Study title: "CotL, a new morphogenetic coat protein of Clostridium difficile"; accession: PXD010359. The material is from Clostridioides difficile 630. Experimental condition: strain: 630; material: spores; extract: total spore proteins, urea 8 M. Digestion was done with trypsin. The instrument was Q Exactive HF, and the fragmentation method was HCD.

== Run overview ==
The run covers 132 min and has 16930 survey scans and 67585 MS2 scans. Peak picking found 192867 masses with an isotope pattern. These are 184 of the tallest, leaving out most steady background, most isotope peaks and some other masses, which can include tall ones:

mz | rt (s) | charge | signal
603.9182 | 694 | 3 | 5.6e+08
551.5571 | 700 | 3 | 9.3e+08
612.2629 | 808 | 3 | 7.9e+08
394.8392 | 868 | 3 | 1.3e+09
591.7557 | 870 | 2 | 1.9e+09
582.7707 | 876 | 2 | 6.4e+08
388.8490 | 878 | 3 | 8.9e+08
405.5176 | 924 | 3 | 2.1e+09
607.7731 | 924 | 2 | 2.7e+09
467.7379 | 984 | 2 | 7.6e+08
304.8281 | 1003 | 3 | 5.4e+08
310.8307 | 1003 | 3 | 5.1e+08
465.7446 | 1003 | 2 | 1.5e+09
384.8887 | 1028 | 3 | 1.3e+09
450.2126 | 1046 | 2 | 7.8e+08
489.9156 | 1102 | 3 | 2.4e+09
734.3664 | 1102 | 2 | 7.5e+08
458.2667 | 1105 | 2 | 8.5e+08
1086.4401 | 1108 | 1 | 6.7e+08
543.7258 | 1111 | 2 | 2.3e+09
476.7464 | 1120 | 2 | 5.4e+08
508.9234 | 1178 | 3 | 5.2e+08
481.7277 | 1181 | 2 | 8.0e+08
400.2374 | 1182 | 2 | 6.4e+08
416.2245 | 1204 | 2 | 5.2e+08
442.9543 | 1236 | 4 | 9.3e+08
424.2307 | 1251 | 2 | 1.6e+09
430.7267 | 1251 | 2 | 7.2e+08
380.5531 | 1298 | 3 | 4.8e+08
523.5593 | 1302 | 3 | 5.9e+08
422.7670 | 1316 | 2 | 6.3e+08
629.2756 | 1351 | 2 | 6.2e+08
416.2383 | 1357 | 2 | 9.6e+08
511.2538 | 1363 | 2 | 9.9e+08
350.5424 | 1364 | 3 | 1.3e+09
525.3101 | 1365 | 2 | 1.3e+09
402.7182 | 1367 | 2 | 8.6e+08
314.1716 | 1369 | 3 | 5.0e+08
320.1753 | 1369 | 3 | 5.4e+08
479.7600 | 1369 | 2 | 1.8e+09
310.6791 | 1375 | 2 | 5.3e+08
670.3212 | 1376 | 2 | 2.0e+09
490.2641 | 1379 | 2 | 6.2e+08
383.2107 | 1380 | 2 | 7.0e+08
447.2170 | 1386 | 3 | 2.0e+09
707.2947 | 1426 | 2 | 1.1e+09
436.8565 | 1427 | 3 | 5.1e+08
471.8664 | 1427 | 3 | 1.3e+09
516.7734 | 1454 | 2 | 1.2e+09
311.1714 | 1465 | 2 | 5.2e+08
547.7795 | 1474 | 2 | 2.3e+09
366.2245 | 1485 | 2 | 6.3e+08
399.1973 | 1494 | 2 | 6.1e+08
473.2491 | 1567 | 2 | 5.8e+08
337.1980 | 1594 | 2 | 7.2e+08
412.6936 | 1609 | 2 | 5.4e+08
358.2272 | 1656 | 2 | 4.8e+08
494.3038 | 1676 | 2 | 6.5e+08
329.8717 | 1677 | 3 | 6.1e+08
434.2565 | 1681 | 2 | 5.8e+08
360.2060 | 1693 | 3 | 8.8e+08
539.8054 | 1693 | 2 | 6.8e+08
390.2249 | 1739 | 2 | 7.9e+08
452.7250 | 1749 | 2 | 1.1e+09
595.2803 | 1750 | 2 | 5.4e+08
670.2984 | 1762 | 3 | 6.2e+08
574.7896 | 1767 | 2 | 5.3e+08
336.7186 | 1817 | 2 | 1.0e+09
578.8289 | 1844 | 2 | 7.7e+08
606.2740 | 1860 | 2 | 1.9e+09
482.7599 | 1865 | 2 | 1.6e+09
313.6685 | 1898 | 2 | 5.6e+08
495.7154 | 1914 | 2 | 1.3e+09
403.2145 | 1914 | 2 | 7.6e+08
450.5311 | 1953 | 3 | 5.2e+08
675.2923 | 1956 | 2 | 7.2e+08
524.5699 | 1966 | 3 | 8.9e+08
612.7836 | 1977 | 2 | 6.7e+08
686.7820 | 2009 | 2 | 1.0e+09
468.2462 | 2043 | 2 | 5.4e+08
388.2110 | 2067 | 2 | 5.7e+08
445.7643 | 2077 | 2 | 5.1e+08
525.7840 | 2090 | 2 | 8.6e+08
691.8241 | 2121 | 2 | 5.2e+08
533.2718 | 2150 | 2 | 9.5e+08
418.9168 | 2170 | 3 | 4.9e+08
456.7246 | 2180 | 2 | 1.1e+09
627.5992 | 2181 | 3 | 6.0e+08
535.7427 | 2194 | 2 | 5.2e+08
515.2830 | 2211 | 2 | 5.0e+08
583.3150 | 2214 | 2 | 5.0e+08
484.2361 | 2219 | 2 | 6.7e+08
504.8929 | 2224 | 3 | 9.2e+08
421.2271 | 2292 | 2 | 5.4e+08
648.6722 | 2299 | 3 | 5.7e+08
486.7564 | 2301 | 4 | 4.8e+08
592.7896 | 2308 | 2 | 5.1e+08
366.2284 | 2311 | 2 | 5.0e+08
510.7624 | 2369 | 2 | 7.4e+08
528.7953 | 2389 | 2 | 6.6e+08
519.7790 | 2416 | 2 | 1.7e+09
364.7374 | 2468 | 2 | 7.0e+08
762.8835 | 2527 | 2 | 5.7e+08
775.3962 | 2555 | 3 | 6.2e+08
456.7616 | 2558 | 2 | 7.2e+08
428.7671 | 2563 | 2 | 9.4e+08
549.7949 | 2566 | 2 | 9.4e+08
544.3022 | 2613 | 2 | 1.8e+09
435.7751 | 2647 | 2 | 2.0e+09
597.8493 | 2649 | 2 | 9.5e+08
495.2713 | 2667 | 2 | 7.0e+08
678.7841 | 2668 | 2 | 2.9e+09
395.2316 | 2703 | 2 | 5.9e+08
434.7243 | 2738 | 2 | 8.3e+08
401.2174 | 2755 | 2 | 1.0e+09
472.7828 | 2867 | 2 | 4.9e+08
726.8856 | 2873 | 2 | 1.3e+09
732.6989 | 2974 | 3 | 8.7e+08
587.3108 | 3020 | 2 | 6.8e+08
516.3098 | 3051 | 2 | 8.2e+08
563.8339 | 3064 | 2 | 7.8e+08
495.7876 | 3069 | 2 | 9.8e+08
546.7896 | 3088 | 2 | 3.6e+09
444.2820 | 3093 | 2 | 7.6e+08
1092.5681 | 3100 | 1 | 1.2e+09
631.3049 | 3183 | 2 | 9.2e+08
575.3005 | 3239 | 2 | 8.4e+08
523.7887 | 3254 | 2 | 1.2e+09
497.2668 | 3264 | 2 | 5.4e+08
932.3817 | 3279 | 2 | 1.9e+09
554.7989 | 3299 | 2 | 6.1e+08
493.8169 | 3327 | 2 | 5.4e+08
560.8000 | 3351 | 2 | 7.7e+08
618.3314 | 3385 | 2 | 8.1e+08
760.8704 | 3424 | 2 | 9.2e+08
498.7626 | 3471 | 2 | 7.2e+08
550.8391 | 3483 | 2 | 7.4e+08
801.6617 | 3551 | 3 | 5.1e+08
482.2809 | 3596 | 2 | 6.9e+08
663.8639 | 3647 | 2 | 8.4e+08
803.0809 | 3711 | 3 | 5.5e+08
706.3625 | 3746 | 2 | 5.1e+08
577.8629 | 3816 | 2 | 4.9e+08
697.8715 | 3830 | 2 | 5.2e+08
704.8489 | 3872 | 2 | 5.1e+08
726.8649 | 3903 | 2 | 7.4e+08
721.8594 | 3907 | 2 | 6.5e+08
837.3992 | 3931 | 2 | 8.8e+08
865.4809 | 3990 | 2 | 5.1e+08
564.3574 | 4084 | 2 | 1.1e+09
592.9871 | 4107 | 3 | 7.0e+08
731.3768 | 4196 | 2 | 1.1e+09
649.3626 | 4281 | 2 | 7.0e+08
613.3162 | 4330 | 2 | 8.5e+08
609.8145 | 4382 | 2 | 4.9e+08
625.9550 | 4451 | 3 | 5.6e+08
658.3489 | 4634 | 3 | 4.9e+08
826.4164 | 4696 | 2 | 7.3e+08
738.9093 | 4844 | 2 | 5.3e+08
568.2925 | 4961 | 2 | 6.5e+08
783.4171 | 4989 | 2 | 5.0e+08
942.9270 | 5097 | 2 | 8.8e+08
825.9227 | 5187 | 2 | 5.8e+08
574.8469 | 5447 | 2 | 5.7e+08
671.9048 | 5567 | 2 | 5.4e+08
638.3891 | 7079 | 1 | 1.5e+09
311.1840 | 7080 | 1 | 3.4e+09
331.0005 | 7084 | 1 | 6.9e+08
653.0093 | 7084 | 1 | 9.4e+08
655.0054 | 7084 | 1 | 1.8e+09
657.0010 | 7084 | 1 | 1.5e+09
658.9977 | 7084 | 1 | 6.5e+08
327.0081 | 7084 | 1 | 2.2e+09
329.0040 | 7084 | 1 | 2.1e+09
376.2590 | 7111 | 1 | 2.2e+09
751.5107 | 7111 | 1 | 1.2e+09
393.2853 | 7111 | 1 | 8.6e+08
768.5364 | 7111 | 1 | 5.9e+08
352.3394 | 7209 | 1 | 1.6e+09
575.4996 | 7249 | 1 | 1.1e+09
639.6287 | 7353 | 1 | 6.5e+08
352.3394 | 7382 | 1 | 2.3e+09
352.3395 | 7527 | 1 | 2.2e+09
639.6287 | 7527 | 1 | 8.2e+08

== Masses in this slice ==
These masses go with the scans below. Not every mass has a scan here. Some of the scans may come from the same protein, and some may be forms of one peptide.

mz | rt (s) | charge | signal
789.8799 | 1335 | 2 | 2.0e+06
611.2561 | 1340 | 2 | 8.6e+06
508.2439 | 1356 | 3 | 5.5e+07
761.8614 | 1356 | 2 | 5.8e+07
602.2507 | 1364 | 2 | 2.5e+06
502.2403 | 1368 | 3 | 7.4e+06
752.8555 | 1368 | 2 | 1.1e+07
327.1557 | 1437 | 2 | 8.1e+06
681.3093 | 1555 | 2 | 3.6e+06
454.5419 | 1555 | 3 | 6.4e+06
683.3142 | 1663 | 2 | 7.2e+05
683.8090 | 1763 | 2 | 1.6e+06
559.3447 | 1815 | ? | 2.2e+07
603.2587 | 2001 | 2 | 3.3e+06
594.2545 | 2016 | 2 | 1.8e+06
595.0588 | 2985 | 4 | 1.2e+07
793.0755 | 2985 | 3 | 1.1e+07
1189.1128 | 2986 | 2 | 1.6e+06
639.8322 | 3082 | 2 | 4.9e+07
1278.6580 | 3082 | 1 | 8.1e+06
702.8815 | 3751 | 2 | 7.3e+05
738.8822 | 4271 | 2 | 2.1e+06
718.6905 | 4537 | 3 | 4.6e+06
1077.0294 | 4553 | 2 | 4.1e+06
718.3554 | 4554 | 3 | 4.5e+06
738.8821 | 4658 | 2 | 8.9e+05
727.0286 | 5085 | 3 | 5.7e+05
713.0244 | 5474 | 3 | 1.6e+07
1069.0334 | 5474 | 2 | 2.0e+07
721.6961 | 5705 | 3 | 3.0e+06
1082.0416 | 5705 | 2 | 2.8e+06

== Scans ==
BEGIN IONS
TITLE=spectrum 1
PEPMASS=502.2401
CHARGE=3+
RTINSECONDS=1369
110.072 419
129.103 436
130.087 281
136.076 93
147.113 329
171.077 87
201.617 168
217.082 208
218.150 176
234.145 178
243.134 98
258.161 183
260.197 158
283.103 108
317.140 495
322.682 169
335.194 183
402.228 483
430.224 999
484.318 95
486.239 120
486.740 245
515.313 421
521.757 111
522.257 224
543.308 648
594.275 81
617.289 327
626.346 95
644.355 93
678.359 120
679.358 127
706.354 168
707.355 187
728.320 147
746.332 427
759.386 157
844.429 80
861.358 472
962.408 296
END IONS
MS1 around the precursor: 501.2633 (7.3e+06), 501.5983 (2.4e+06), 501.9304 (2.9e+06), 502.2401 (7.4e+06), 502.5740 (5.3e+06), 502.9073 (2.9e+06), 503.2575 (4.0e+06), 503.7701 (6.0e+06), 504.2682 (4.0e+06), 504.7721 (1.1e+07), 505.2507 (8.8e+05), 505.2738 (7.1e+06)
Interpretation: RC(+57.02)LITDEN(-17.03)GQTSK
Confidence: 0.65
Not ruled out: RC(+57.02)LITDENGQ(-17.03)TSK (0.10); something unlisted (0.25)
From: Glutamate synthase (aspB1, Q18C58), if the peptide is right
Fragment ions under the best match:
| m/z | ion |
|---|---|
| 129.103 | y1-H2O |
| 130.087 | y1-NH3 |
| 147.113 | y1 |
| 217.082 | TD internal |
| 234.145 | y2 |
| 283.103 | N(-17.03)GQ internal |
| 317.140 | b2 |
| 322.682 | b5²⁺ |
| 335.194 | y3 |
| 402.228 | a3 |
| 430.224 | b3 |
| 515.313 | a4 |
| 543.308 | b4 |
| 617.289 | y6 |
| 626.346 | b5-H2O |
| 644.355 | b5 |
| 728.320 | y7-H2O |
| 746.332 | y7 |
| 759.386 | b6 |
| 861.358 | y8 |
| 962.408 | y9 |

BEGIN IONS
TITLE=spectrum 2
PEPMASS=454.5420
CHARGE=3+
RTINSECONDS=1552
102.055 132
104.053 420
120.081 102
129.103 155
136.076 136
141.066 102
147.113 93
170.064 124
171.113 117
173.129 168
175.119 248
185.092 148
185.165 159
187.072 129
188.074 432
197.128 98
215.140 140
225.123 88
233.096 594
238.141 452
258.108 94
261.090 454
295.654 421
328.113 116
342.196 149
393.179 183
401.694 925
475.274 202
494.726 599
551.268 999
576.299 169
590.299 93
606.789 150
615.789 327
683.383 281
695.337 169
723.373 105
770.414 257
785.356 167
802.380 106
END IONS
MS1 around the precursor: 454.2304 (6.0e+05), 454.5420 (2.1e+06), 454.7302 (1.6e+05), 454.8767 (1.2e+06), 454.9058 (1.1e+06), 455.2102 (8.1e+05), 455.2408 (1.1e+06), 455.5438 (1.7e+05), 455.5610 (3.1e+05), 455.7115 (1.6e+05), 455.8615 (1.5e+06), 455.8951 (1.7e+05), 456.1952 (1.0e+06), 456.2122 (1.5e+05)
Interpretation: MELGEPDDSGRR
Confidence: 0.99
From: Glutamate synthase (aspB1, Q18C58)
Fragment ions:
| m/z | ion |
|---|---|
| 102.055 | E immonium |
| 104.053 | M immonium |
| 171.113 | LG internal |
| 175.119 | y1 |
| 187.072 | GE internal |
| 233.096 | a2 |
| 238.141 | y4²⁺ |
| 261.090 | b2 |
| 295.654 | y5²⁺ |
| 328.113 | PDD internal |
| 393.179 | y7-NH3²⁺ |
| 401.694 | y7²⁺ |
| 475.274 | y4 |
| 494.726 | y9²⁺ |
| 551.268 | y10²⁺ |
| 590.299 | y5 |
| 606.789 | y11-H2O²⁺ |
| 615.789 | y11²⁺ |
| 785.356 | y7-NH3 |
| 802.380 | y7 |

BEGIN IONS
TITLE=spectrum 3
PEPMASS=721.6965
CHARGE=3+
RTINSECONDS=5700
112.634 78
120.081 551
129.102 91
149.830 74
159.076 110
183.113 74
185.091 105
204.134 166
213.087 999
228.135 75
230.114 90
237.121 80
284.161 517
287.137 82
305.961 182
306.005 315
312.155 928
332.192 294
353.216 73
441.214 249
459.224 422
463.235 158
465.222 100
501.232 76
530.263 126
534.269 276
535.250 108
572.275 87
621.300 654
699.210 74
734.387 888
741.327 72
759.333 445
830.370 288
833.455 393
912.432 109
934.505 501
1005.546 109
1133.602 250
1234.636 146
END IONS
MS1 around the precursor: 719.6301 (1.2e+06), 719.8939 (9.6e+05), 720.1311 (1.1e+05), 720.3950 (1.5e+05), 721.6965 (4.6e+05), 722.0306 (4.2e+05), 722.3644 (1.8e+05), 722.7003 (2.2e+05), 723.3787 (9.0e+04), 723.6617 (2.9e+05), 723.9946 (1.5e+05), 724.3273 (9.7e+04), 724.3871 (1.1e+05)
Interpretation: (+26.02)-EGVFAGGDAVTGAATVISAMGAGK
Confidence: 0.90
From: Glutamate synthase (aspB1, Q18C58)
Fragment ions:
| m/z | ion |
|---|---|
| 120.081 | F immonium |
| 129.102 | y1-H2O |
| 159.076 | TG internal |
| 185.091 | a2 |
| 204.134 | y2 |
| 213.087 | b2 |
| 230.114 | TGA internal |
| 284.161 | a3 |
| 312.155 | b3 |
| 332.192 | y4 |
| 441.214 | b4-H2O |
| 459.224 | b4 |
| 463.235 | y5 |
| 530.263 | b5 |
| 534.269 | y6 |
| 621.300 | y7 |
| 734.387 | y8 |
| 741.327 | b8-H2O |
| 759.333 | b8 |
| 830.370 | b9 |
| 833.455 | y9 |
| 934.505 | y10 |
| 1005.546 | y11 |
| 1133.602 | y13 |
| 1234.636 | y14 |

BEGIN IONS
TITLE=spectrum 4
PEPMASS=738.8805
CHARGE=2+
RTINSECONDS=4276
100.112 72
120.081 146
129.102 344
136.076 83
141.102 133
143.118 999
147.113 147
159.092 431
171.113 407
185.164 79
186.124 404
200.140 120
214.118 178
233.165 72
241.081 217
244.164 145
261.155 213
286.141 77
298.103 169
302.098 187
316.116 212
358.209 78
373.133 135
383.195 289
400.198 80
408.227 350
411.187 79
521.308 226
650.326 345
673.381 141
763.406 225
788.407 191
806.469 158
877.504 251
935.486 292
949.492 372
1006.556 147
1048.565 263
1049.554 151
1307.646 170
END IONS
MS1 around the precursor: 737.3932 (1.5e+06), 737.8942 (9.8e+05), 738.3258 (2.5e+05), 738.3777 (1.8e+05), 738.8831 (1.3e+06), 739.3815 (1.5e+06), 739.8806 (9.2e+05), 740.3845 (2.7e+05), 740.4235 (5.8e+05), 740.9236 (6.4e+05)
Interpretation: EEGIIFN(+0.98)TLTNPK
Confidence: 0.99
From: Glutamate synthase (aspB1, Q18C58)
Fragment ions:
| m/z | ion |
|---|---|
| 120.081 | F immonium |
| 129.102 | y1-H2O |
| 147.113 | y1 |
| 241.081 | b2-H2O |
| 244.164 | y2 |
| 298.103 | b3-H2O |
| 316.116 | b3 |
| 358.209 | y3 |
| 411.187 | b4-H2O |
| 673.381 | y6 |
| 788.407 | y7 |
| 935.486 | y8 |
| 1048.565 | y9 |

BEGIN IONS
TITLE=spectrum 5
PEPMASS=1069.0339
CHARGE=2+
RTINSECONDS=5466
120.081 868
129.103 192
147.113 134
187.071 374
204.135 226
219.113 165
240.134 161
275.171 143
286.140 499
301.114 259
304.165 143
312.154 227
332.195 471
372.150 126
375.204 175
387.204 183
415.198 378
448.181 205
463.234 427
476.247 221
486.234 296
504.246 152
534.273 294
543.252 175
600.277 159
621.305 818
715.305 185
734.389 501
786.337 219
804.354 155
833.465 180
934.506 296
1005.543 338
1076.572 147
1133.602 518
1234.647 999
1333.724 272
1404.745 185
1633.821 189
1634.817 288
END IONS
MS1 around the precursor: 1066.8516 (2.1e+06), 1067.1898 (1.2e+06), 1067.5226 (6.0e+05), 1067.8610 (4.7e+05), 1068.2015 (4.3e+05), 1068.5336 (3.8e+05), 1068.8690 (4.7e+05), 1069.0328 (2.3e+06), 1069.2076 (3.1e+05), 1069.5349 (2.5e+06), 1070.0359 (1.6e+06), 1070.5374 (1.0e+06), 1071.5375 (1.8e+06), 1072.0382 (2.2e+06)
Against scan 3, this peptide measures about 26.01 Da lighter. Shared peaks include that scan's y6, y7, y8, y9, y10, y11, y13 and y14. Moved by the same mass: that scan's b2 to 187.071, b3 to 286.140, b5 to 504.246, b9 to 804.354.
Interpretation: EGVFAGGDAVTGAATVISAMGAGK
Confidence: 0.99
From: Glutamate synthase (aspB1, Q18C58)
Fragment ions:
| m/z | ion |
|---|---|
| 120.081 | F immonium |
| 129.103 | y1-H2O |
| 147.113 | y1 |
| 187.071 | b2 |
| 204.135 | y2 |
| 219.113 | FA internal |
| 275.171 | y3 |
| 286.140 | b3 |
| 301.114 | AGGD internal |
| 304.165 | GVF internal |
| 332.195 | y4 |
| 375.204 | GVFA internal |
| 415.198 | b4-H2O |
| 463.234 | y5 |
| 486.234 | b5-H2O |
| 504.246 | b5 |
| 534.273 | y6 |
| 543.252 | b6-H2O |
| 600.277 | b7-H2O |
| 621.305 | y7 |
| 715.305 | b8-H2O |
| 734.389 | y8 |
| 786.337 | b9-H2O |
| 804.354 | b9 |
| 833.465 | y9 |
| 934.506 | y10 |
| 1005.543 | y11 |
| 1076.572 | y12 |
| 1133.602 | y13 |
| 1234.647 | y14 |
| 1333.724 | y15 |
| 1404.745 | y16 |
| 1633.821 | y19 |
| 1634.817 | y19 13C |

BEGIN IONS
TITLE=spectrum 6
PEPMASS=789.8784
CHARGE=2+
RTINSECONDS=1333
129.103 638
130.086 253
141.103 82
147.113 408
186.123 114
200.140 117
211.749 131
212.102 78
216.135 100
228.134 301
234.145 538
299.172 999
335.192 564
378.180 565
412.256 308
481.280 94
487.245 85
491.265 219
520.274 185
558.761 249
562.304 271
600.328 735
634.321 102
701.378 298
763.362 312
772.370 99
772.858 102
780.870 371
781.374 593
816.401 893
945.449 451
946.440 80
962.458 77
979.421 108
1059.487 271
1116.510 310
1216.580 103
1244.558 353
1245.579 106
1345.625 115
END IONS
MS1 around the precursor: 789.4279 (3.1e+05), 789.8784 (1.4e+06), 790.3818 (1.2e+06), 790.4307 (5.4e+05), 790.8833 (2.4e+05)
Interpretation: (+57.02)-RC(+57.02)LITDENGQTSK
Confidence: 0.65
Not ruled out: something unlisted (0.35)
From: Glutamate synthase (aspB1, Q18C58), if the peptide is right
Fragment ions:
| m/z | ion |
|---|---|
| 129.103 | y1-H2O |
| 130.086 | y1-NH3 |
| 147.113 | y1 |
| 216.135 | y2-H2O |
| 234.145 | y2 |
| 335.192 | y3 |
| 487.245 | b3 |
| 520.274 | y5 |
| 558.761 | b9²⁺ |
| 600.328 | b4 |
| 634.321 | y6 |
| 701.378 | b5 |
| 763.362 | y7 |
| 780.870 | precursor-H2O²⁺ |
| 781.374 | precursor-NH3²⁺ |
| 816.401 | b6 |
| 945.449 | b7 |
| 979.421 | y9 |
| 1059.487 | b8 |
| 1116.510 | b9 |
| 1216.580 | a10 |
| 1244.558 | b10 |
| 1345.625 | b11 |

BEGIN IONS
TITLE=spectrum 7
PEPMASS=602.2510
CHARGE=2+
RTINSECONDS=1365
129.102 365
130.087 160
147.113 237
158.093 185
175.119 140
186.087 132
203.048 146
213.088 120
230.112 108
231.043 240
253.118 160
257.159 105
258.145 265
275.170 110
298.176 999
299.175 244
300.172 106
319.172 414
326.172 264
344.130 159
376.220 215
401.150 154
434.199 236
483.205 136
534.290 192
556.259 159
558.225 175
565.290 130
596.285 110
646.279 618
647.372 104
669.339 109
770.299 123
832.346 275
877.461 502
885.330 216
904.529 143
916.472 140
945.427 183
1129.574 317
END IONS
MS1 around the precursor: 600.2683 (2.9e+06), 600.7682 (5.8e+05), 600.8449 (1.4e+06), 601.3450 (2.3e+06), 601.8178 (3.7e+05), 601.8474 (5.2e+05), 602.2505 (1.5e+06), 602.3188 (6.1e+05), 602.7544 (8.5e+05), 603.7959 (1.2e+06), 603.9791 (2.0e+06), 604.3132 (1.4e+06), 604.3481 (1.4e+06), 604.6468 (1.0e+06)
Interpretation: M(+15.99)E(-18.01)LGEPDDSGR
Confidence: 0.90
From: Glutamate synthase (aspB1, Q18C58)
Fragment ions:
| m/z | ion |
|---|---|
| 158.093 | y1-NH3 |
| 175.119 | y1 |
| 319.172 | y3 |
| 434.199 | y4 |
| 558.225 | b5 |
| 646.279 | y6 |
| 770.299 | b7 |
| 832.346 | y8 |
| 885.330 | b8 |
| 945.427 | y9 |

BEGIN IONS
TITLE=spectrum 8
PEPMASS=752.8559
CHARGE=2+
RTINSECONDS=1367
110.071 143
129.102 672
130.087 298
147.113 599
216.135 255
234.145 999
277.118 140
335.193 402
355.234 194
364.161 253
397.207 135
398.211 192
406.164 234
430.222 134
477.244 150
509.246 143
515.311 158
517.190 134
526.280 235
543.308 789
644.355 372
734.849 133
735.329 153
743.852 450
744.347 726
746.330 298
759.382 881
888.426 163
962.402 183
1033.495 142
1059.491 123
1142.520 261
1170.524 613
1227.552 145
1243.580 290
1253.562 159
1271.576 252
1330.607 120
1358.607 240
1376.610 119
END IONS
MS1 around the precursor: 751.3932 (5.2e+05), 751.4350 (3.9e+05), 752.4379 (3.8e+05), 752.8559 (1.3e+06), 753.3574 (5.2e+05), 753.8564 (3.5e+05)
Interpretation: RC(+57.02)LITDENGQ(-17.03)TSK
Confidence: 0.60
Not ruled out: RC(+57.02)LITDEN(-17.03)GQTSK (0.15); something unlisted (0.25)
From: Glutamate synthase (aspB1, Q18C58), if the peptide is right
Fragment ions under the best match:
| m/z | ion |
|---|---|
| 129.102 | y1-H2O |
| 130.087 | y1-NH3 |
| 147.113 | y1 |
| 216.135 | y2-H2O |
| 234.145 | y2 |
| 335.193 | y3 |
| 430.222 | b3 |
| 515.311 | a4 |
| 526.280 | b4-NH3 |
| 543.308 | b4 |
| 644.355 | b5 |
| 743.852 | precursor-H2O²⁺ |
| 744.347 | precursor-NH3²⁺ |
| 746.330 | y7 |
| 759.382 | b6 |
| 888.426 | b7 |
| 962.402 | y9 |
| 1059.491 | b9 |
| 1142.520 | a10 |
| 1170.524 | b10 |
| 1243.580 | a11 |
| 1253.562 | b11-H2O |
| 1271.576 | b11 |
| 1330.607 | y12-H2O |
| 1358.607 | b12 |

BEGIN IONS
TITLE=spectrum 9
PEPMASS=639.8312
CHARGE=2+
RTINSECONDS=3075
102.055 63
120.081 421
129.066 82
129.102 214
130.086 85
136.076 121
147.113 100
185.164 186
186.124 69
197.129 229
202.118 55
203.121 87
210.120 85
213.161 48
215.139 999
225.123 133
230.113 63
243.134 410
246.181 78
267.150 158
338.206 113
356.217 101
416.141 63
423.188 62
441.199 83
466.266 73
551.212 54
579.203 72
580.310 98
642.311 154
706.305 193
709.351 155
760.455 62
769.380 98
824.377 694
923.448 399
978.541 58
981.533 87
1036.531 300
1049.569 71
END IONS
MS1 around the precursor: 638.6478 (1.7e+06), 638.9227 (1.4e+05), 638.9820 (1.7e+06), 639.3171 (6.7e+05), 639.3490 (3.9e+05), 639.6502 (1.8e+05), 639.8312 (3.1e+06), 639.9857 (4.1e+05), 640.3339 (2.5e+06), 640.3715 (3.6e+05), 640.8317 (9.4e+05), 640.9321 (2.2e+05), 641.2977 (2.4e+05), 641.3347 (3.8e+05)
Interpretation: EILVDENGYVK
Confidence: 0.99
From: Glutamate synthase (aspB1, Q18C58)
Fragment ions:
| m/z | ion |
|---|---|
| 102.055 | a1 |
| 129.102 | y1-H2O |
| 130.086 | y1-NH3 |
| 136.076 | Y immonium |
| 147.113 | y1 |
| 185.164 | LV-CO internal |
| 213.161 | LV internal |
| 215.139 | a2 |
| 225.123 | b2-H2O |
| 243.134 | b2 |
| 246.181 | y2 |
| 338.206 | b3-H2O |
| 356.217 | b3 |
| 416.141 | DENG internal |
| 466.266 | y4 |
| 580.310 | y5 |
| 709.351 | y6 |
| 824.377 | y7 |
| 923.448 | y8 |
| 1036.531 | y9 |

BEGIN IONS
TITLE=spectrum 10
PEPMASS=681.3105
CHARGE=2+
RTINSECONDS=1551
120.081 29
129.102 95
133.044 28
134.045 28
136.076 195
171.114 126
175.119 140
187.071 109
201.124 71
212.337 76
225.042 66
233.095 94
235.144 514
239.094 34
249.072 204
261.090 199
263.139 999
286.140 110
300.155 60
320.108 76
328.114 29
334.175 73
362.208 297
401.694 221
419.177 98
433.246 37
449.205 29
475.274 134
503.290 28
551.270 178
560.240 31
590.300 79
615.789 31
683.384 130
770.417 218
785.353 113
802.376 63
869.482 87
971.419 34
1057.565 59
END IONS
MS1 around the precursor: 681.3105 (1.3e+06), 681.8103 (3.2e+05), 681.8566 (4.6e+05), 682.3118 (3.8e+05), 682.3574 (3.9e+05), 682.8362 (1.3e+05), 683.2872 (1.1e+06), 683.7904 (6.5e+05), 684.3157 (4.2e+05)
Same neutral mass as scan 2, at another charge and at about the same time. Recurring here: scan 2's b2, y1, y4, y5, y7, y7²⁺, y10²⁺ and y11²⁺.
Interpretation: MELGEPDDSGRR
Confidence: 0.99
From: Glutamate synthase (aspB1, Q18C58)
Fragment ions:
| m/z | ion |
|---|---|
| 175.119 | y1 |
| 233.095 | a2 |
| 261.090 | b2 |
| 300.155 | ELG internal |
| 328.114 | PDD internal |
| 401.694 | y7²⁺ |
| 475.274 | y4 |
| 551.270 | y10²⁺ |
| 560.240 | b5 |
| 590.300 | y5 |
| 615.789 | y11²⁺ |
| 785.353 | y7-NH3 |
| 802.376 | y7 |
| 971.419 | y9-NH3 |

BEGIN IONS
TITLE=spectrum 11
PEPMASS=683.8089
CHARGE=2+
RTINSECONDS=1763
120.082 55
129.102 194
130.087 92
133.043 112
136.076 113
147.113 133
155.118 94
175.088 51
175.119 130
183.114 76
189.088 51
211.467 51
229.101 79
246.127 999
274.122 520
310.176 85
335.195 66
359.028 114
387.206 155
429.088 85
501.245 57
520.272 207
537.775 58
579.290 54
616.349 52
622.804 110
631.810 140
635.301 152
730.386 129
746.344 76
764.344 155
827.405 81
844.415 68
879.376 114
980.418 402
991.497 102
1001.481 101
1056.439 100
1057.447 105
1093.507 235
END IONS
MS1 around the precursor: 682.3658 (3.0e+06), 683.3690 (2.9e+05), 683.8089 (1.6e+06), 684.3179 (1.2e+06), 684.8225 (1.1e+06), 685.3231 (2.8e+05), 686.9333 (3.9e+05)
Interpretation: C(+57.02)LITDEN(+0.98)GQTSK
Confidence: 0.99
From: Glutamate synthase (aspB1, Q18C58)
Fragment ions:
| m/z | ion |
|---|---|
| 129.102 | y1-H2O |
| 130.087 | y1-NH3 |
| 133.043 | a1 |
| 147.113 | y1 |
| 189.088 | TS internal |
| 246.127 | a2 |
| 274.122 | b2 |
| 335.195 | y3 |
| 387.206 | b3 |
| 520.272 | y5 |
| 635.301 | y6 |
| 746.344 | y7-H2O |
| 764.344 | y7 |
| 879.376 | y8 |
| 980.418 | y9 |
| 1093.507 | y10 |

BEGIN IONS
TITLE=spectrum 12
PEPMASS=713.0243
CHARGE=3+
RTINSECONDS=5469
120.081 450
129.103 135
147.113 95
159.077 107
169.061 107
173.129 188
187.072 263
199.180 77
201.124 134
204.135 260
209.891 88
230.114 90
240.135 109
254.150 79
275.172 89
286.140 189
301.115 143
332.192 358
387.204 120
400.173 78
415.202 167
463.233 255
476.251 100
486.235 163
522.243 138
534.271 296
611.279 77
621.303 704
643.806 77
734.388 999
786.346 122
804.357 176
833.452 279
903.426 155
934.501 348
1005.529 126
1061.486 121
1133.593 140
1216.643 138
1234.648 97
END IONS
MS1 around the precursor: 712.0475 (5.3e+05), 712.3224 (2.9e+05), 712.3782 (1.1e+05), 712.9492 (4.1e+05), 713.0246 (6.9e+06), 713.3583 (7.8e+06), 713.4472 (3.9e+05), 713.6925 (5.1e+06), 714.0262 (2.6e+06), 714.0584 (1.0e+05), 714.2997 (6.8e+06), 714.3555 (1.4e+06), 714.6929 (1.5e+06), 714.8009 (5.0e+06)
The same neutral mass as scan 5, at another charge and at about the same time. Shared peaks include scan 5's y6, y7, y8, y9, y10, y11, y13 and y14.
Interpretation: EGVFAGGDAVTGAATVISAMGAGK
Confidence: 0.99
From: Glutamate synthase (aspB1, Q18C58)
Fragment ions:
| m/z | ion |
|---|---|
| 120.081 | F immonium |
| 129.103 | y1-H2O |
| 147.113 | y1 |
| 159.077 | a2 |
| 169.061 | b2-H2O |
| 173.129 | VT-CO internal |
| 187.072 | b2 |
| 201.124 | VT internal |
| 204.135 | y2 |
| 230.114 | TGA internal |
| 275.172 | y3 |
| 286.140 | b3 |
| 301.115 | AGGD internal |
| 332.192 | y4 |
| 415.202 | b4-H2O |
| 463.233 | y5 |
| 486.235 | b5-H2O |
| 534.271 | y6 |
| 621.303 | y7 |
| 734.388 | y8 |
| 786.346 | b9-H2O |
| 804.357 | b9 |
| 833.452 | y9 |
| 903.426 | b10 |
| 934.501 | y10 |
| 1005.529 | y11 |
| 1061.486 | b12 |
| 1133.593 | y13 |
| 1216.643 | y14-H2O |
| 1234.648 | y14 |

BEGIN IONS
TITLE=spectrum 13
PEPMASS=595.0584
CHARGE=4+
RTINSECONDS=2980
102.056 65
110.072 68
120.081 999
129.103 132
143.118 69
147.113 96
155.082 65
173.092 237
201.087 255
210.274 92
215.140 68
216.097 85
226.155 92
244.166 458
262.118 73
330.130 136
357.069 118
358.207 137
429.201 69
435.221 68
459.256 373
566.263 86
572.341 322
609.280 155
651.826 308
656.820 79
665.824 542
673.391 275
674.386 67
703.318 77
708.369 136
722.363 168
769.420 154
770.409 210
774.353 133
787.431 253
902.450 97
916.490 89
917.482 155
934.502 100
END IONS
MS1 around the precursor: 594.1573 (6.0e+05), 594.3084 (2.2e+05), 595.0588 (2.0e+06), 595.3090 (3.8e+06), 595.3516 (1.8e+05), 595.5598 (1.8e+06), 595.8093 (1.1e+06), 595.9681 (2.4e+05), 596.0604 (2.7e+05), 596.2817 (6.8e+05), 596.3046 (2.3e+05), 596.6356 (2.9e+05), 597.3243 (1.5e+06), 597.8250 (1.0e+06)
Relative to scan 4, the neutral mass is about 900.46 Da heavier. Shared peaks include scan 4's y1, y2, y3 and y6.
Interpretation: AEEVHHAKEEGIIFNTLTNPK
Confidence: 0.99
From: Glutamate synthase (aspB1, Q18C58)
Fragment ions:
| m/z | ion |
|---|---|
| 102.056 | E immonium |
| 110.072 | H immonium |
| 120.081 | F immonium |
| 129.103 | y1-H2O |
| 147.113 | y1 |
| 173.092 | a2 |
| 201.087 | b2 |
| 215.140 | TL internal |
| 216.097 | NT internal |
| 226.155 | y2-H2O |
| 244.166 | y2 |
| 262.118 | FN internal |
| 330.130 | b3 |
| 358.207 | y3 |
| 429.201 | b4 |
| 459.256 | y4 |
| 566.263 | b5 |
| 572.341 | y5 |
| 609.280 | b11²⁺ |
| 656.820 | b12-H2O²⁺ |
| 665.824 | b12²⁺ |
| 673.391 | y6 |
| 703.318 | b6 |
| 722.363 | b13²⁺ |
| 769.420 | y7-H2O |
| 770.409 | y7-NH3 |
| 774.353 | b7 |
| 787.431 | y7 |
| 902.450 | b8 |
| 916.490 | y8-H2O |
| 917.482 | y8-NH3 |
| 934.502 | y8 |

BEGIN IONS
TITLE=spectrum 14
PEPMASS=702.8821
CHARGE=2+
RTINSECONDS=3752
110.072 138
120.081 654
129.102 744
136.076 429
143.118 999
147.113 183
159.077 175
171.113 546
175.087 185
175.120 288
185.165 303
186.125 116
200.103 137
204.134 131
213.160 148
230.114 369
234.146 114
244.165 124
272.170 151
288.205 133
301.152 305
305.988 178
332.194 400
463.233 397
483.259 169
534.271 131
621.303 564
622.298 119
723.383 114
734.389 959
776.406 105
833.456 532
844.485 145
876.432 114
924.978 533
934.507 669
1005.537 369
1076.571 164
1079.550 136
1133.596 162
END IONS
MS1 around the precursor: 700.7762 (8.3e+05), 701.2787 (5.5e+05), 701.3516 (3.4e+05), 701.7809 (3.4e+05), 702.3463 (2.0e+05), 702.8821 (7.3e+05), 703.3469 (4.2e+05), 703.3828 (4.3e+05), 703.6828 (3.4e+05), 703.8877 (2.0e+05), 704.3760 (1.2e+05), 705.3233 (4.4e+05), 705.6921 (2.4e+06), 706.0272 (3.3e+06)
Against scan 12, the neutral mass is about 732.30 Da lighter. Recurring here: scan 12's y5, y6, y7, y8, y9, y10, y11 and y13.
Interpretation: AVTGAATVISAMGAGK
Confidence: 0.99
From: Glutamate synthase (aspB1, Q18C58)
Fragment ions:
| m/z | ion |
|---|---|
| 129.102 | y1-H2O |
| 143.118 | a2 |
| 147.113 | y1 |
| 159.077 | TG internal |
| 171.113 | b2 |
| 185.165 | VI-CO internal |
| 186.125 | y2-H2O |
| 200.103 | GAA internal |
| 204.134 | y2 |
| 213.160 | VI internal |
| 230.114 | TGA internal |
| 244.165 | a3 |
| 301.152 | TGAA internal |
| 332.194 | y4 |
| 463.233 | y5 |
| 534.271 | y6 |
| 621.303 | y7 |
| 734.389 | y8 |
| 833.456 | y9 |
| 934.507 | y10 |
| 1005.537 | y11 |
| 1076.571 | y12 |
| 1133.596 | y13 |

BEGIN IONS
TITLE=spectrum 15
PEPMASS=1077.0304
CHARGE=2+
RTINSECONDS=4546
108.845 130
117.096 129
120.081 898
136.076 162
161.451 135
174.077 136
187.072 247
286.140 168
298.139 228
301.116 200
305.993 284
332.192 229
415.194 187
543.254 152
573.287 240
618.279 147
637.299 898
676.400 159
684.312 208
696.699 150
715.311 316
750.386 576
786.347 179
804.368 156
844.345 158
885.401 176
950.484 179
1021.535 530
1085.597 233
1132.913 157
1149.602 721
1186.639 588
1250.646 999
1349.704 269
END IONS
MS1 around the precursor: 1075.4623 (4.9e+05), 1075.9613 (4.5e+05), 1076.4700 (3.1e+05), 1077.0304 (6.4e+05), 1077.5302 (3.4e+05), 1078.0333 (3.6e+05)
Compared with scan 5, the neutral mass is about 15.99 Da heavier. Recurring here: that scan's b2, b3 and y4. Moved by the same mass: that scan's y7 to 637.299, y8 to 750.386, y10 to 950.484, y11 to 1021.535, y13 to 1149.602.
Interpretation: EGVFAGGDAVTGAATVISAM(+15.99)GAGK
Confidence: 0.90
From: Glutamate synthase (aspB1, Q18C58)
Fragment ions:
| m/z | ion |
|---|---|
| 120.081 | F immonium |
| 187.072 | b2 |
| 286.140 | b3 |
| 301.116 | AGGD internal |
| 332.192 | y4 |
| 415.194 | b4-H2O |
| 543.254 | b6-H2O |
| 618.279 | b7 |
| 637.299 | y7 |
| 715.311 | b8-H2O |
| 750.386 | y8 |
| 786.347 | b9-H2O |
| 885.401 | b10-H2O |
| 950.484 | y10 |
| 1021.535 | y11 |
| 1085.597 | y13-CH4SO |
| 1149.602 | y13 |
| 1186.639 | y14-CH4SO |
| 1250.646 | y14 |
| 1349.704 | y15 |

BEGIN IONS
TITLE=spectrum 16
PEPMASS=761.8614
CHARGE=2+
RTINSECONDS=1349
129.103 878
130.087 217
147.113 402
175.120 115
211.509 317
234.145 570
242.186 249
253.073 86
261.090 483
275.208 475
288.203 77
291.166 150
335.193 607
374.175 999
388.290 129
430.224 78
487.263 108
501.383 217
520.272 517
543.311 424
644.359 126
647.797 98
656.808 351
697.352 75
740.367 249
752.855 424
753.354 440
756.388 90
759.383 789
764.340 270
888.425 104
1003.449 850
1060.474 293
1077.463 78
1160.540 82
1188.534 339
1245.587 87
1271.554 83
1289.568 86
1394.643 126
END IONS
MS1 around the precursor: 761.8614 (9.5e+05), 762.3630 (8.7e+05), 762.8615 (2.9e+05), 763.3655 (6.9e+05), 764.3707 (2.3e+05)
Against scan 11, this peptide measures about 156.11 Da heavier. The peaks in common include scan 11's y1, y3, y5 and y7. Shifted by that mass: scan 11's b2 to 430.224 (b3 here), b3 to 543.311 (b4 here).
Interpretation: RC(+57.02)LITDEN(+0.98)GQTSK
Confidence: 0.99
From: Glutamate synthase (aspB1, Q18C58)
Fragment ions:
| m/z | ion |
|---|---|
| 129.103 | y1-H2O |
| 130.087 | y1-NH3 |
| 147.113 | y1 |
| 234.145 | y2 |
| 335.193 | y3 |
| 430.224 | b3 |
| 520.272 | y5 |
| 543.311 | b4 |
| 644.359 | b5 |
| 752.855 | precursor-H2O²⁺ |
| 753.354 | precursor-NH3²⁺ |
| 759.383 | b6 |
| 764.340 | y7 |
| 888.425 | b7 |
| 1003.449 | b8 |
| 1060.474 | b9 |
| 1160.540 | a10 |
| 1188.534 | b10 |
| 1271.554 | b11-H2O |
| 1289.568 | b11 |

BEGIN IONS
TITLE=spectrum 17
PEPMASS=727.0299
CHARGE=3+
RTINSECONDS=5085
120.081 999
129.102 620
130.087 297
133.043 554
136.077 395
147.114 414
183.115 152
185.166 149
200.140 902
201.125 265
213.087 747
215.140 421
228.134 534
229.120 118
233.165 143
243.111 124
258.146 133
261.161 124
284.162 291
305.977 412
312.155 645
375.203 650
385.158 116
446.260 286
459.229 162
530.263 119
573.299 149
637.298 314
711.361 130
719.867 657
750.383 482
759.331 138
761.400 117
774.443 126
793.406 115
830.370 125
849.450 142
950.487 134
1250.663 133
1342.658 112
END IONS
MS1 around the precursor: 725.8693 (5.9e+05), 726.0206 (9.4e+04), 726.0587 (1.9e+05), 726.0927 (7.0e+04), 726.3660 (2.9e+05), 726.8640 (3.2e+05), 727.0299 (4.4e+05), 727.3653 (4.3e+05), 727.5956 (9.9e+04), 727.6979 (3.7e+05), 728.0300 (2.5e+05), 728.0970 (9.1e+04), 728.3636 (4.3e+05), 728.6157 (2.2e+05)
Against scan 3, the neutral mass is about 16.00 Da heavier. The peaks in common include that scan's b2, b3, b4, b5, b8 and b9. Shifted by that mass: that scan's y7 to 637.298, y8 to 750.383, y9 to 849.450.
Interpretation: (+26.02)-EGVFAGGDAVTGAATVISAM(+15.99)GAGK
Confidence: 0.90
From: Glutamate synthase (aspB1, Q18C58)
Fragment ions:
| m/z | ion |
|---|---|
| 120.081 | F immonium |
| 129.102 | y1-H2O |
| 130.087 | y1-NH3 |
| 147.114 | y1 |
| 183.115 | VT-H2O internal |
| 201.125 | VT internal |
| 213.087 | b2 |
| 258.146 | y3-NH3 |
| 284.162 | a3 |
| 312.155 | b3 |
| 375.203 | GVFA internal |
| 459.229 | b4 |
| 530.263 | b5 |
| 573.299 | y7-CH4SO |
| 637.298 | y7 |
| 750.383 | y8 |
| 759.331 | b8 |
| 830.370 | b9 |
| 849.450 | y9 |

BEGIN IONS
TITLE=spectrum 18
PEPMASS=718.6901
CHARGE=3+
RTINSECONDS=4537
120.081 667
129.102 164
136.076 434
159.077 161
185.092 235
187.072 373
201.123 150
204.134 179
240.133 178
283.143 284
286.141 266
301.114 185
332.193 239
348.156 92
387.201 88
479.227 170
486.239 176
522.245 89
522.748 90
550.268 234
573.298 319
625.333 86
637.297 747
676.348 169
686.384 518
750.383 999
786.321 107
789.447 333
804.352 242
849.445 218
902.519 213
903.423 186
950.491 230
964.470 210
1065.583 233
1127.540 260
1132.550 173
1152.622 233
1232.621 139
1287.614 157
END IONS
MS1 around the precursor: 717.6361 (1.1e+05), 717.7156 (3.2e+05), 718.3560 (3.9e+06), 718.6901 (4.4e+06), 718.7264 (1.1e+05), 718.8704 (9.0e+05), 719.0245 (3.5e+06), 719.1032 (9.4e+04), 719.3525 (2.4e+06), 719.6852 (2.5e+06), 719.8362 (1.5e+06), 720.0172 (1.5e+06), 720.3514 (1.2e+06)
Interpretation: EGVFAGGDAVTGAATVISAM(+15.99)GAGK as its M+1 isotope
Confidence: 0.99
From: Glutamate synthase (aspB1, Q18C58)
Fragment ions:
| m/z | ion |
|---|---|
| 120.081 | F immonium |
| 129.102 | y1-H2O |
| 159.077 | a2 |
| 187.072 | b2 |
| 201.123 | VT internal |
| 204.134 | y2 |
| 286.141 | b3 |
| 301.114 | AGGD internal |
| 332.193 | y4 |
| 479.227 | y5 |
| 486.239 | b5-H2O |
| 550.268 | y6 |
| 573.298 | y7-CH4SO |
| 637.297 | y7 |
| 686.384 | y8-CH4SO |
| 750.383 | y8 |
| 804.352 | b9 |
| 849.445 | y9 |
| 903.423 | b10 |
| 950.491 | y10 |
| 1232.621 | y14-H2O |

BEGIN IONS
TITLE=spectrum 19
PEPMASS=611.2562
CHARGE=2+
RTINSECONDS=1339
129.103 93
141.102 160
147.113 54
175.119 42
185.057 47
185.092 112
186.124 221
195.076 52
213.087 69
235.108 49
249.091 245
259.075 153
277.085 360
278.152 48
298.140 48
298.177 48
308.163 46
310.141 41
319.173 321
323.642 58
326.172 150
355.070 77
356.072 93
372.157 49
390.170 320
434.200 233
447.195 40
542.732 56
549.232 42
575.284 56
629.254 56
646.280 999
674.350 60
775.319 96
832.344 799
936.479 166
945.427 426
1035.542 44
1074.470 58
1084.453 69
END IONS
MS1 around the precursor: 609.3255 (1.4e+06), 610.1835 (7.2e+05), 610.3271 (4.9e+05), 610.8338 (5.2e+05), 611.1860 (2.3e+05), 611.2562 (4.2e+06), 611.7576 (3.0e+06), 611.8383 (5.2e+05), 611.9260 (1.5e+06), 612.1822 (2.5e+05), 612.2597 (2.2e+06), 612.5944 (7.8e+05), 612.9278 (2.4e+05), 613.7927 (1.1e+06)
Compared with scan 7, the neutral mass is about 18.01 Da heavier. Shared peaks include scan 7's y1, y3, y4, y6, y8 and y9.
Interpretation: M(+15.99)ELGEPDDSGR
Confidence: 0.99
From: Glutamate synthase (aspB1, Q18C58)
Fragment ions:
| m/z | ion |
|---|---|
| 175.119 | y1 |
| 213.087 | b2-CH4SO |
| 249.091 | a2 |
| 259.075 | b2-H2O |
| 277.085 | b2 |
| 319.173 | y3 |
| 323.642 | y6²⁺ |
| 326.172 | b3-CH4SO |
| 372.157 | b3-H2O |
| 390.170 | b3 |
| 434.200 | y4 |
| 447.195 | b4 |
| 549.232 | y5 |
| 629.254 | y6-NH3 |
| 646.280 | y6 |
| 775.319 | y7 |
| 832.344 | y8 |
| 945.427 | y9 |
| 1074.470 | y10 |

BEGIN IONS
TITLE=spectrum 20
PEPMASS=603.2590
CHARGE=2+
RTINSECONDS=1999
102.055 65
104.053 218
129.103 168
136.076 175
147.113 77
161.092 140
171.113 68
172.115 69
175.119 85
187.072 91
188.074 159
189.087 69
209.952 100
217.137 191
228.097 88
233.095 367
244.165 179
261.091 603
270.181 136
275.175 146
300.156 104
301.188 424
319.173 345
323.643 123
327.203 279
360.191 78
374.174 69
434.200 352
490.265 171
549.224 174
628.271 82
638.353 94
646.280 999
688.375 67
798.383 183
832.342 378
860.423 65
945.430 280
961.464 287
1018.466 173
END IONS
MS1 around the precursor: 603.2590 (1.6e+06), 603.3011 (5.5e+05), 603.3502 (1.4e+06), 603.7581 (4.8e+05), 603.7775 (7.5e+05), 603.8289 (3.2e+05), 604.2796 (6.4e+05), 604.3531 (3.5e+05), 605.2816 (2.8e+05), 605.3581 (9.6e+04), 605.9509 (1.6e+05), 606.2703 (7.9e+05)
Against scan 19, this peptide measures about 15.99 Da lighter. Shared peaks include that scan's y1, y3, y4, y5, y6, y6²⁺, y8 and y9. Shifted by that mass: scan 19's b2 to 261.091, b3 to 374.174.
Interpretation: MELGEPDDSGR
Confidence: 0.99
From: Glutamate synthase (aspB1, Q18C58)
Fragment ions:
| m/z | ion |
|---|---|
| 102.055 | E immonium |
| 104.053 | M immonium |
| 171.113 | LG internal |
| 175.119 | y1 |
| 187.072 | GE internal |
| 233.095 | a2 |
| 261.091 | b2 |
| 300.156 | ELG internal |
| 319.173 | y3 |
| 323.643 | y6²⁺ |
| 374.174 | b3 |
| 434.200 | y4 |
| 549.224 | y5 |
| 628.271 | y6-H2O |
| 646.280 | y6 |
| 832.342 | y8 |
| 945.430 | y9 |

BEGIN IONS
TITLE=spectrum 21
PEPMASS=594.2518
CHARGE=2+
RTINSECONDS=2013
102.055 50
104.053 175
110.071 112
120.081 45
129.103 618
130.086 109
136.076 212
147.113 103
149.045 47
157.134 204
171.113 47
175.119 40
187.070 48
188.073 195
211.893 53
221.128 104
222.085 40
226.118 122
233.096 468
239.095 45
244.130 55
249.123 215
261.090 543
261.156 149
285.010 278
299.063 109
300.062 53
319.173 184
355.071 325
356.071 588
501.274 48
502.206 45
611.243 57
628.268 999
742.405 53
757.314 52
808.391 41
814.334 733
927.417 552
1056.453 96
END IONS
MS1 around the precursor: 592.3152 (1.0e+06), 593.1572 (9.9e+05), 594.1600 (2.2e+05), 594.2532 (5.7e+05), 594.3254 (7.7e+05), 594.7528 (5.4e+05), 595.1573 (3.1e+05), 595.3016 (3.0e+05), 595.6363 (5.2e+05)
Interpretation: MELGEPD(-18.01)DSGR
Confidence: 0.45
Not ruled out: MELGEPDD(-18.01)SGR (0.45)
From: Glutamate synthase (aspB1, Q18C58)
Fragment ions under the best match:
| m/z | ion |
|---|---|
| 102.055 | E immonium |
| 104.053 | M immonium |
| 171.113 | LG internal |
| 175.119 | y1 |
| 187.070 | GE internal |
| 233.096 | a2 |
| 261.090 | b2 |
| 319.173 | y3 |
| 611.243 | y6-NH3 |
| 628.268 | y6 |
| 757.314 | y7 |
| 814.334 | y8 |
| 927.417 | y9 |
| 1056.453 | y10 |

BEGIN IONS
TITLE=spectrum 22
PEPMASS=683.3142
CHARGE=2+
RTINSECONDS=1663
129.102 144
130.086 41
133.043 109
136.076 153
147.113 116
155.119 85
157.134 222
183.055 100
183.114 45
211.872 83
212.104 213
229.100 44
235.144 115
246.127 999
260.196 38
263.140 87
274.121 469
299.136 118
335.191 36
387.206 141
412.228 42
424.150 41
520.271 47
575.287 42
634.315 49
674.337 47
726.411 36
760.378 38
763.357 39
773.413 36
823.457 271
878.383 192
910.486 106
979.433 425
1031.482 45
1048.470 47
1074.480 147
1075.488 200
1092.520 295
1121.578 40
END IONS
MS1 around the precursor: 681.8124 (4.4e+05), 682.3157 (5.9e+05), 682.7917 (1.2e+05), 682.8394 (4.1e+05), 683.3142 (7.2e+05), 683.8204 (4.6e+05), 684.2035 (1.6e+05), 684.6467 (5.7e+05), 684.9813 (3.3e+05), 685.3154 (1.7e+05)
Compared with scan 11, this peptide measures about 0.99 Da lighter. Recurring here: scan 11's b2, b3, y1, y3 and y5. Shifted by that mass: scan 11's y6 to 634.315, y7 to 763.357, y8 to 878.383, y9 to 979.433, y10 to 1092.520.
Interpretation: C(+57.02)LITDENGQTSK
Confidence: 0.90
From: Glutamate synthase (aspB1, Q18C58)
Fragment ions:
| m/z | ion |
|---|---|
| 129.102 | y1-H2O |
| 130.086 | y1-NH3 |
| 133.043 | a1 |
| 147.113 | y1 |
| 246.127 | a2 |
| 274.121 | b2 |
| 335.191 | y3 |
| 387.206 | b3 |
| 520.271 | y5 |
| 634.315 | y6 |
| 763.357 | y7 |
| 878.383 | y8 |
| 979.433 | y9 |
| 1075.488 | y10-NH3 |
| 1092.520 | y10 |

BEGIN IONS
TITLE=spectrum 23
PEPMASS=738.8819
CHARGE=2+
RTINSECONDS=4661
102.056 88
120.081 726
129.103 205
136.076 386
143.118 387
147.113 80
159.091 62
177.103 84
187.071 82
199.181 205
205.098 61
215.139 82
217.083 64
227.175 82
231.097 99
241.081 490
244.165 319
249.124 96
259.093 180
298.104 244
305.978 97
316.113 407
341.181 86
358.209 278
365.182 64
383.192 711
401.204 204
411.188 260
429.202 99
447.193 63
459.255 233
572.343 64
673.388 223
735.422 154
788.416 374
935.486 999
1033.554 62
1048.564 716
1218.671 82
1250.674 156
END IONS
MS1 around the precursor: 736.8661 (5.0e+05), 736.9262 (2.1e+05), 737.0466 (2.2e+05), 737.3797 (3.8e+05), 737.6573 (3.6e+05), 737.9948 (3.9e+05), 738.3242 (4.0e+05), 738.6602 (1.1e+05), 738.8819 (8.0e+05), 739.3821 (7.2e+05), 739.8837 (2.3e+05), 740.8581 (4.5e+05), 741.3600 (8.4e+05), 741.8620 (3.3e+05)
The same precursor as scan 4, but 6 min later. Recurring here: scan 4's b3, y1, y2, y3, y6, y7, y8 and y9.
Interpretation: EEGIIFN(+0.98)TLTNPK
Confidence: 0.99
From: Glutamate synthase (aspB1, Q18C58)
Fragment ions:
| m/z | ion |
|---|---|
| 102.056 | a1 |
| 120.081 | F immonium |
| 129.103 | y1-H2O |
| 147.113 | y1 |
| 187.071 | EG internal |
| 199.181 | II-CO internal |
| 215.139 | TL internal |
| 217.083 | N(+0.98)T internal |
| 227.175 | II internal |
| 231.097 | a2 |
| 241.081 | b2-H2O |
| 244.165 | y2 |
| 259.093 | b2 |
| 298.104 | b3-H2O |
| 316.113 | b3 |
| 341.181 | y3-NH3 |
| 358.209 | y3 |
| 401.204 | a4 |
| 411.188 | b4-H2O |
| 429.202 | b4 |
| 459.255 | y4 |
| 572.343 | y5 |
| 673.388 | y6 |
| 788.416 | y7 |
| 935.486 | y8 |
| 1048.564 | y9 |
| 1218.671 | y11 |

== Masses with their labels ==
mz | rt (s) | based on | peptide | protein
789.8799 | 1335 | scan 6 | (+57.02)-RC(+57.02)LITDENGQTSK (uncertain) | aspB1, if the peptide is right
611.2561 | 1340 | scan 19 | M(+15.99)ELGEPDDSGR | aspB1
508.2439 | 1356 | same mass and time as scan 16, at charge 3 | RC(+57.02)LITDEN(+0.98)GQTSK | aspB1
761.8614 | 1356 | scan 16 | RC(+57.02)LITDEN(+0.98)GQTSK | aspB1
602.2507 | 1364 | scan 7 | M(+15.99)E(-18.01)LGEPDDSGR | aspB1
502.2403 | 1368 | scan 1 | RC(+57.02)LITDEN(-17.03)GQTSK (uncertain) | aspB1, if the peptide is right
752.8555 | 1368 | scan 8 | RC(+57.02)LITDENGQ(-17.03)TSK (uncertain) | aspB1, if the peptide is right
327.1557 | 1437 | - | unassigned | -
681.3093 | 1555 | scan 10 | MELGEPDDSGRR | aspB1
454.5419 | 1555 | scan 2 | MELGEPDDSGRR | aspB1
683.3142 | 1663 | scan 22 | C(+57.02)LITDENGQTSK | aspB1
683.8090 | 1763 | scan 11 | C(+57.02)LITDEN(+0.98)GQTSK | aspB1
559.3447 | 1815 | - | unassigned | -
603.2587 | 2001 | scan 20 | MELGEPDDSGR | aspB1
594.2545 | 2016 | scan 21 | MELGEPD(-18.01)DSGR (site uncertain) | aspB1
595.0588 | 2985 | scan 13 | AEEVHHAKEEGIIFNTLTNPK | aspB1
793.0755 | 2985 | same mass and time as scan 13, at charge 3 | AEEVHHAKEEGIIFNTLTNPK | aspB1
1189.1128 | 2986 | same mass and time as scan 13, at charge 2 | AEEVHHAKEEGIIFNTLTNPK | aspB1
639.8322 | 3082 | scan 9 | EILVDENGYVK | aspB1
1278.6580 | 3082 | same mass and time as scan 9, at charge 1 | EILVDENGYVK | aspB1
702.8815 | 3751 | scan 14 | AVTGAATVISAMGAGK | aspB1
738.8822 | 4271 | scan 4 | EEGIIFN(+0.98)TLTNPK | aspB1
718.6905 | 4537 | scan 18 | EGVFAGGDAVTGAATVISAM(+15.99)GAGK as its M+1 isotope | aspB1
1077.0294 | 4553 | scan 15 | EGVFAGGDAVTGAATVISAM(+15.99)GAGK | aspB1
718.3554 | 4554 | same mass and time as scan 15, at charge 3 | EGVFAGGDAVTGAATVISAM(+15.99)GAGK | aspB1
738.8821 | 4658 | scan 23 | EEGIIFN(+0.98)TLTNPK | aspB1
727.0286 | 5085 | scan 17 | (+26.02)-EGVFAGGDAVTGAATVISAM(+15.99)GAGK | aspB1
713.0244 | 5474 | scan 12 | EGVFAGGDAVTGAATVISAMGAGK | aspB1
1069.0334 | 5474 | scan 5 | EGVFAGGDAVTGAATVISAMGAGK | aspB1
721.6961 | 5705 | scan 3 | (+26.02)-EGVFAGGDAVTGAATVISAMGAGK | aspB1
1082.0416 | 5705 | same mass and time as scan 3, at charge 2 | (+26.02)-EGVFAGGDAVTGAATVISAMGAGK | aspB1

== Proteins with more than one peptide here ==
- Scans 2, 3, 4, 5, 7, 9, 10, 11, 12, 13, 14, 15, 16, 17, 18, 19, 20, 21, 22 and 23: 9 peptides of Glutamate synthase (aspB1, Q18C58). These scans cover residues 321-352, 359-370 and 412-448 of its 464 residues. Scans 1, 6 and 8 may belong here too.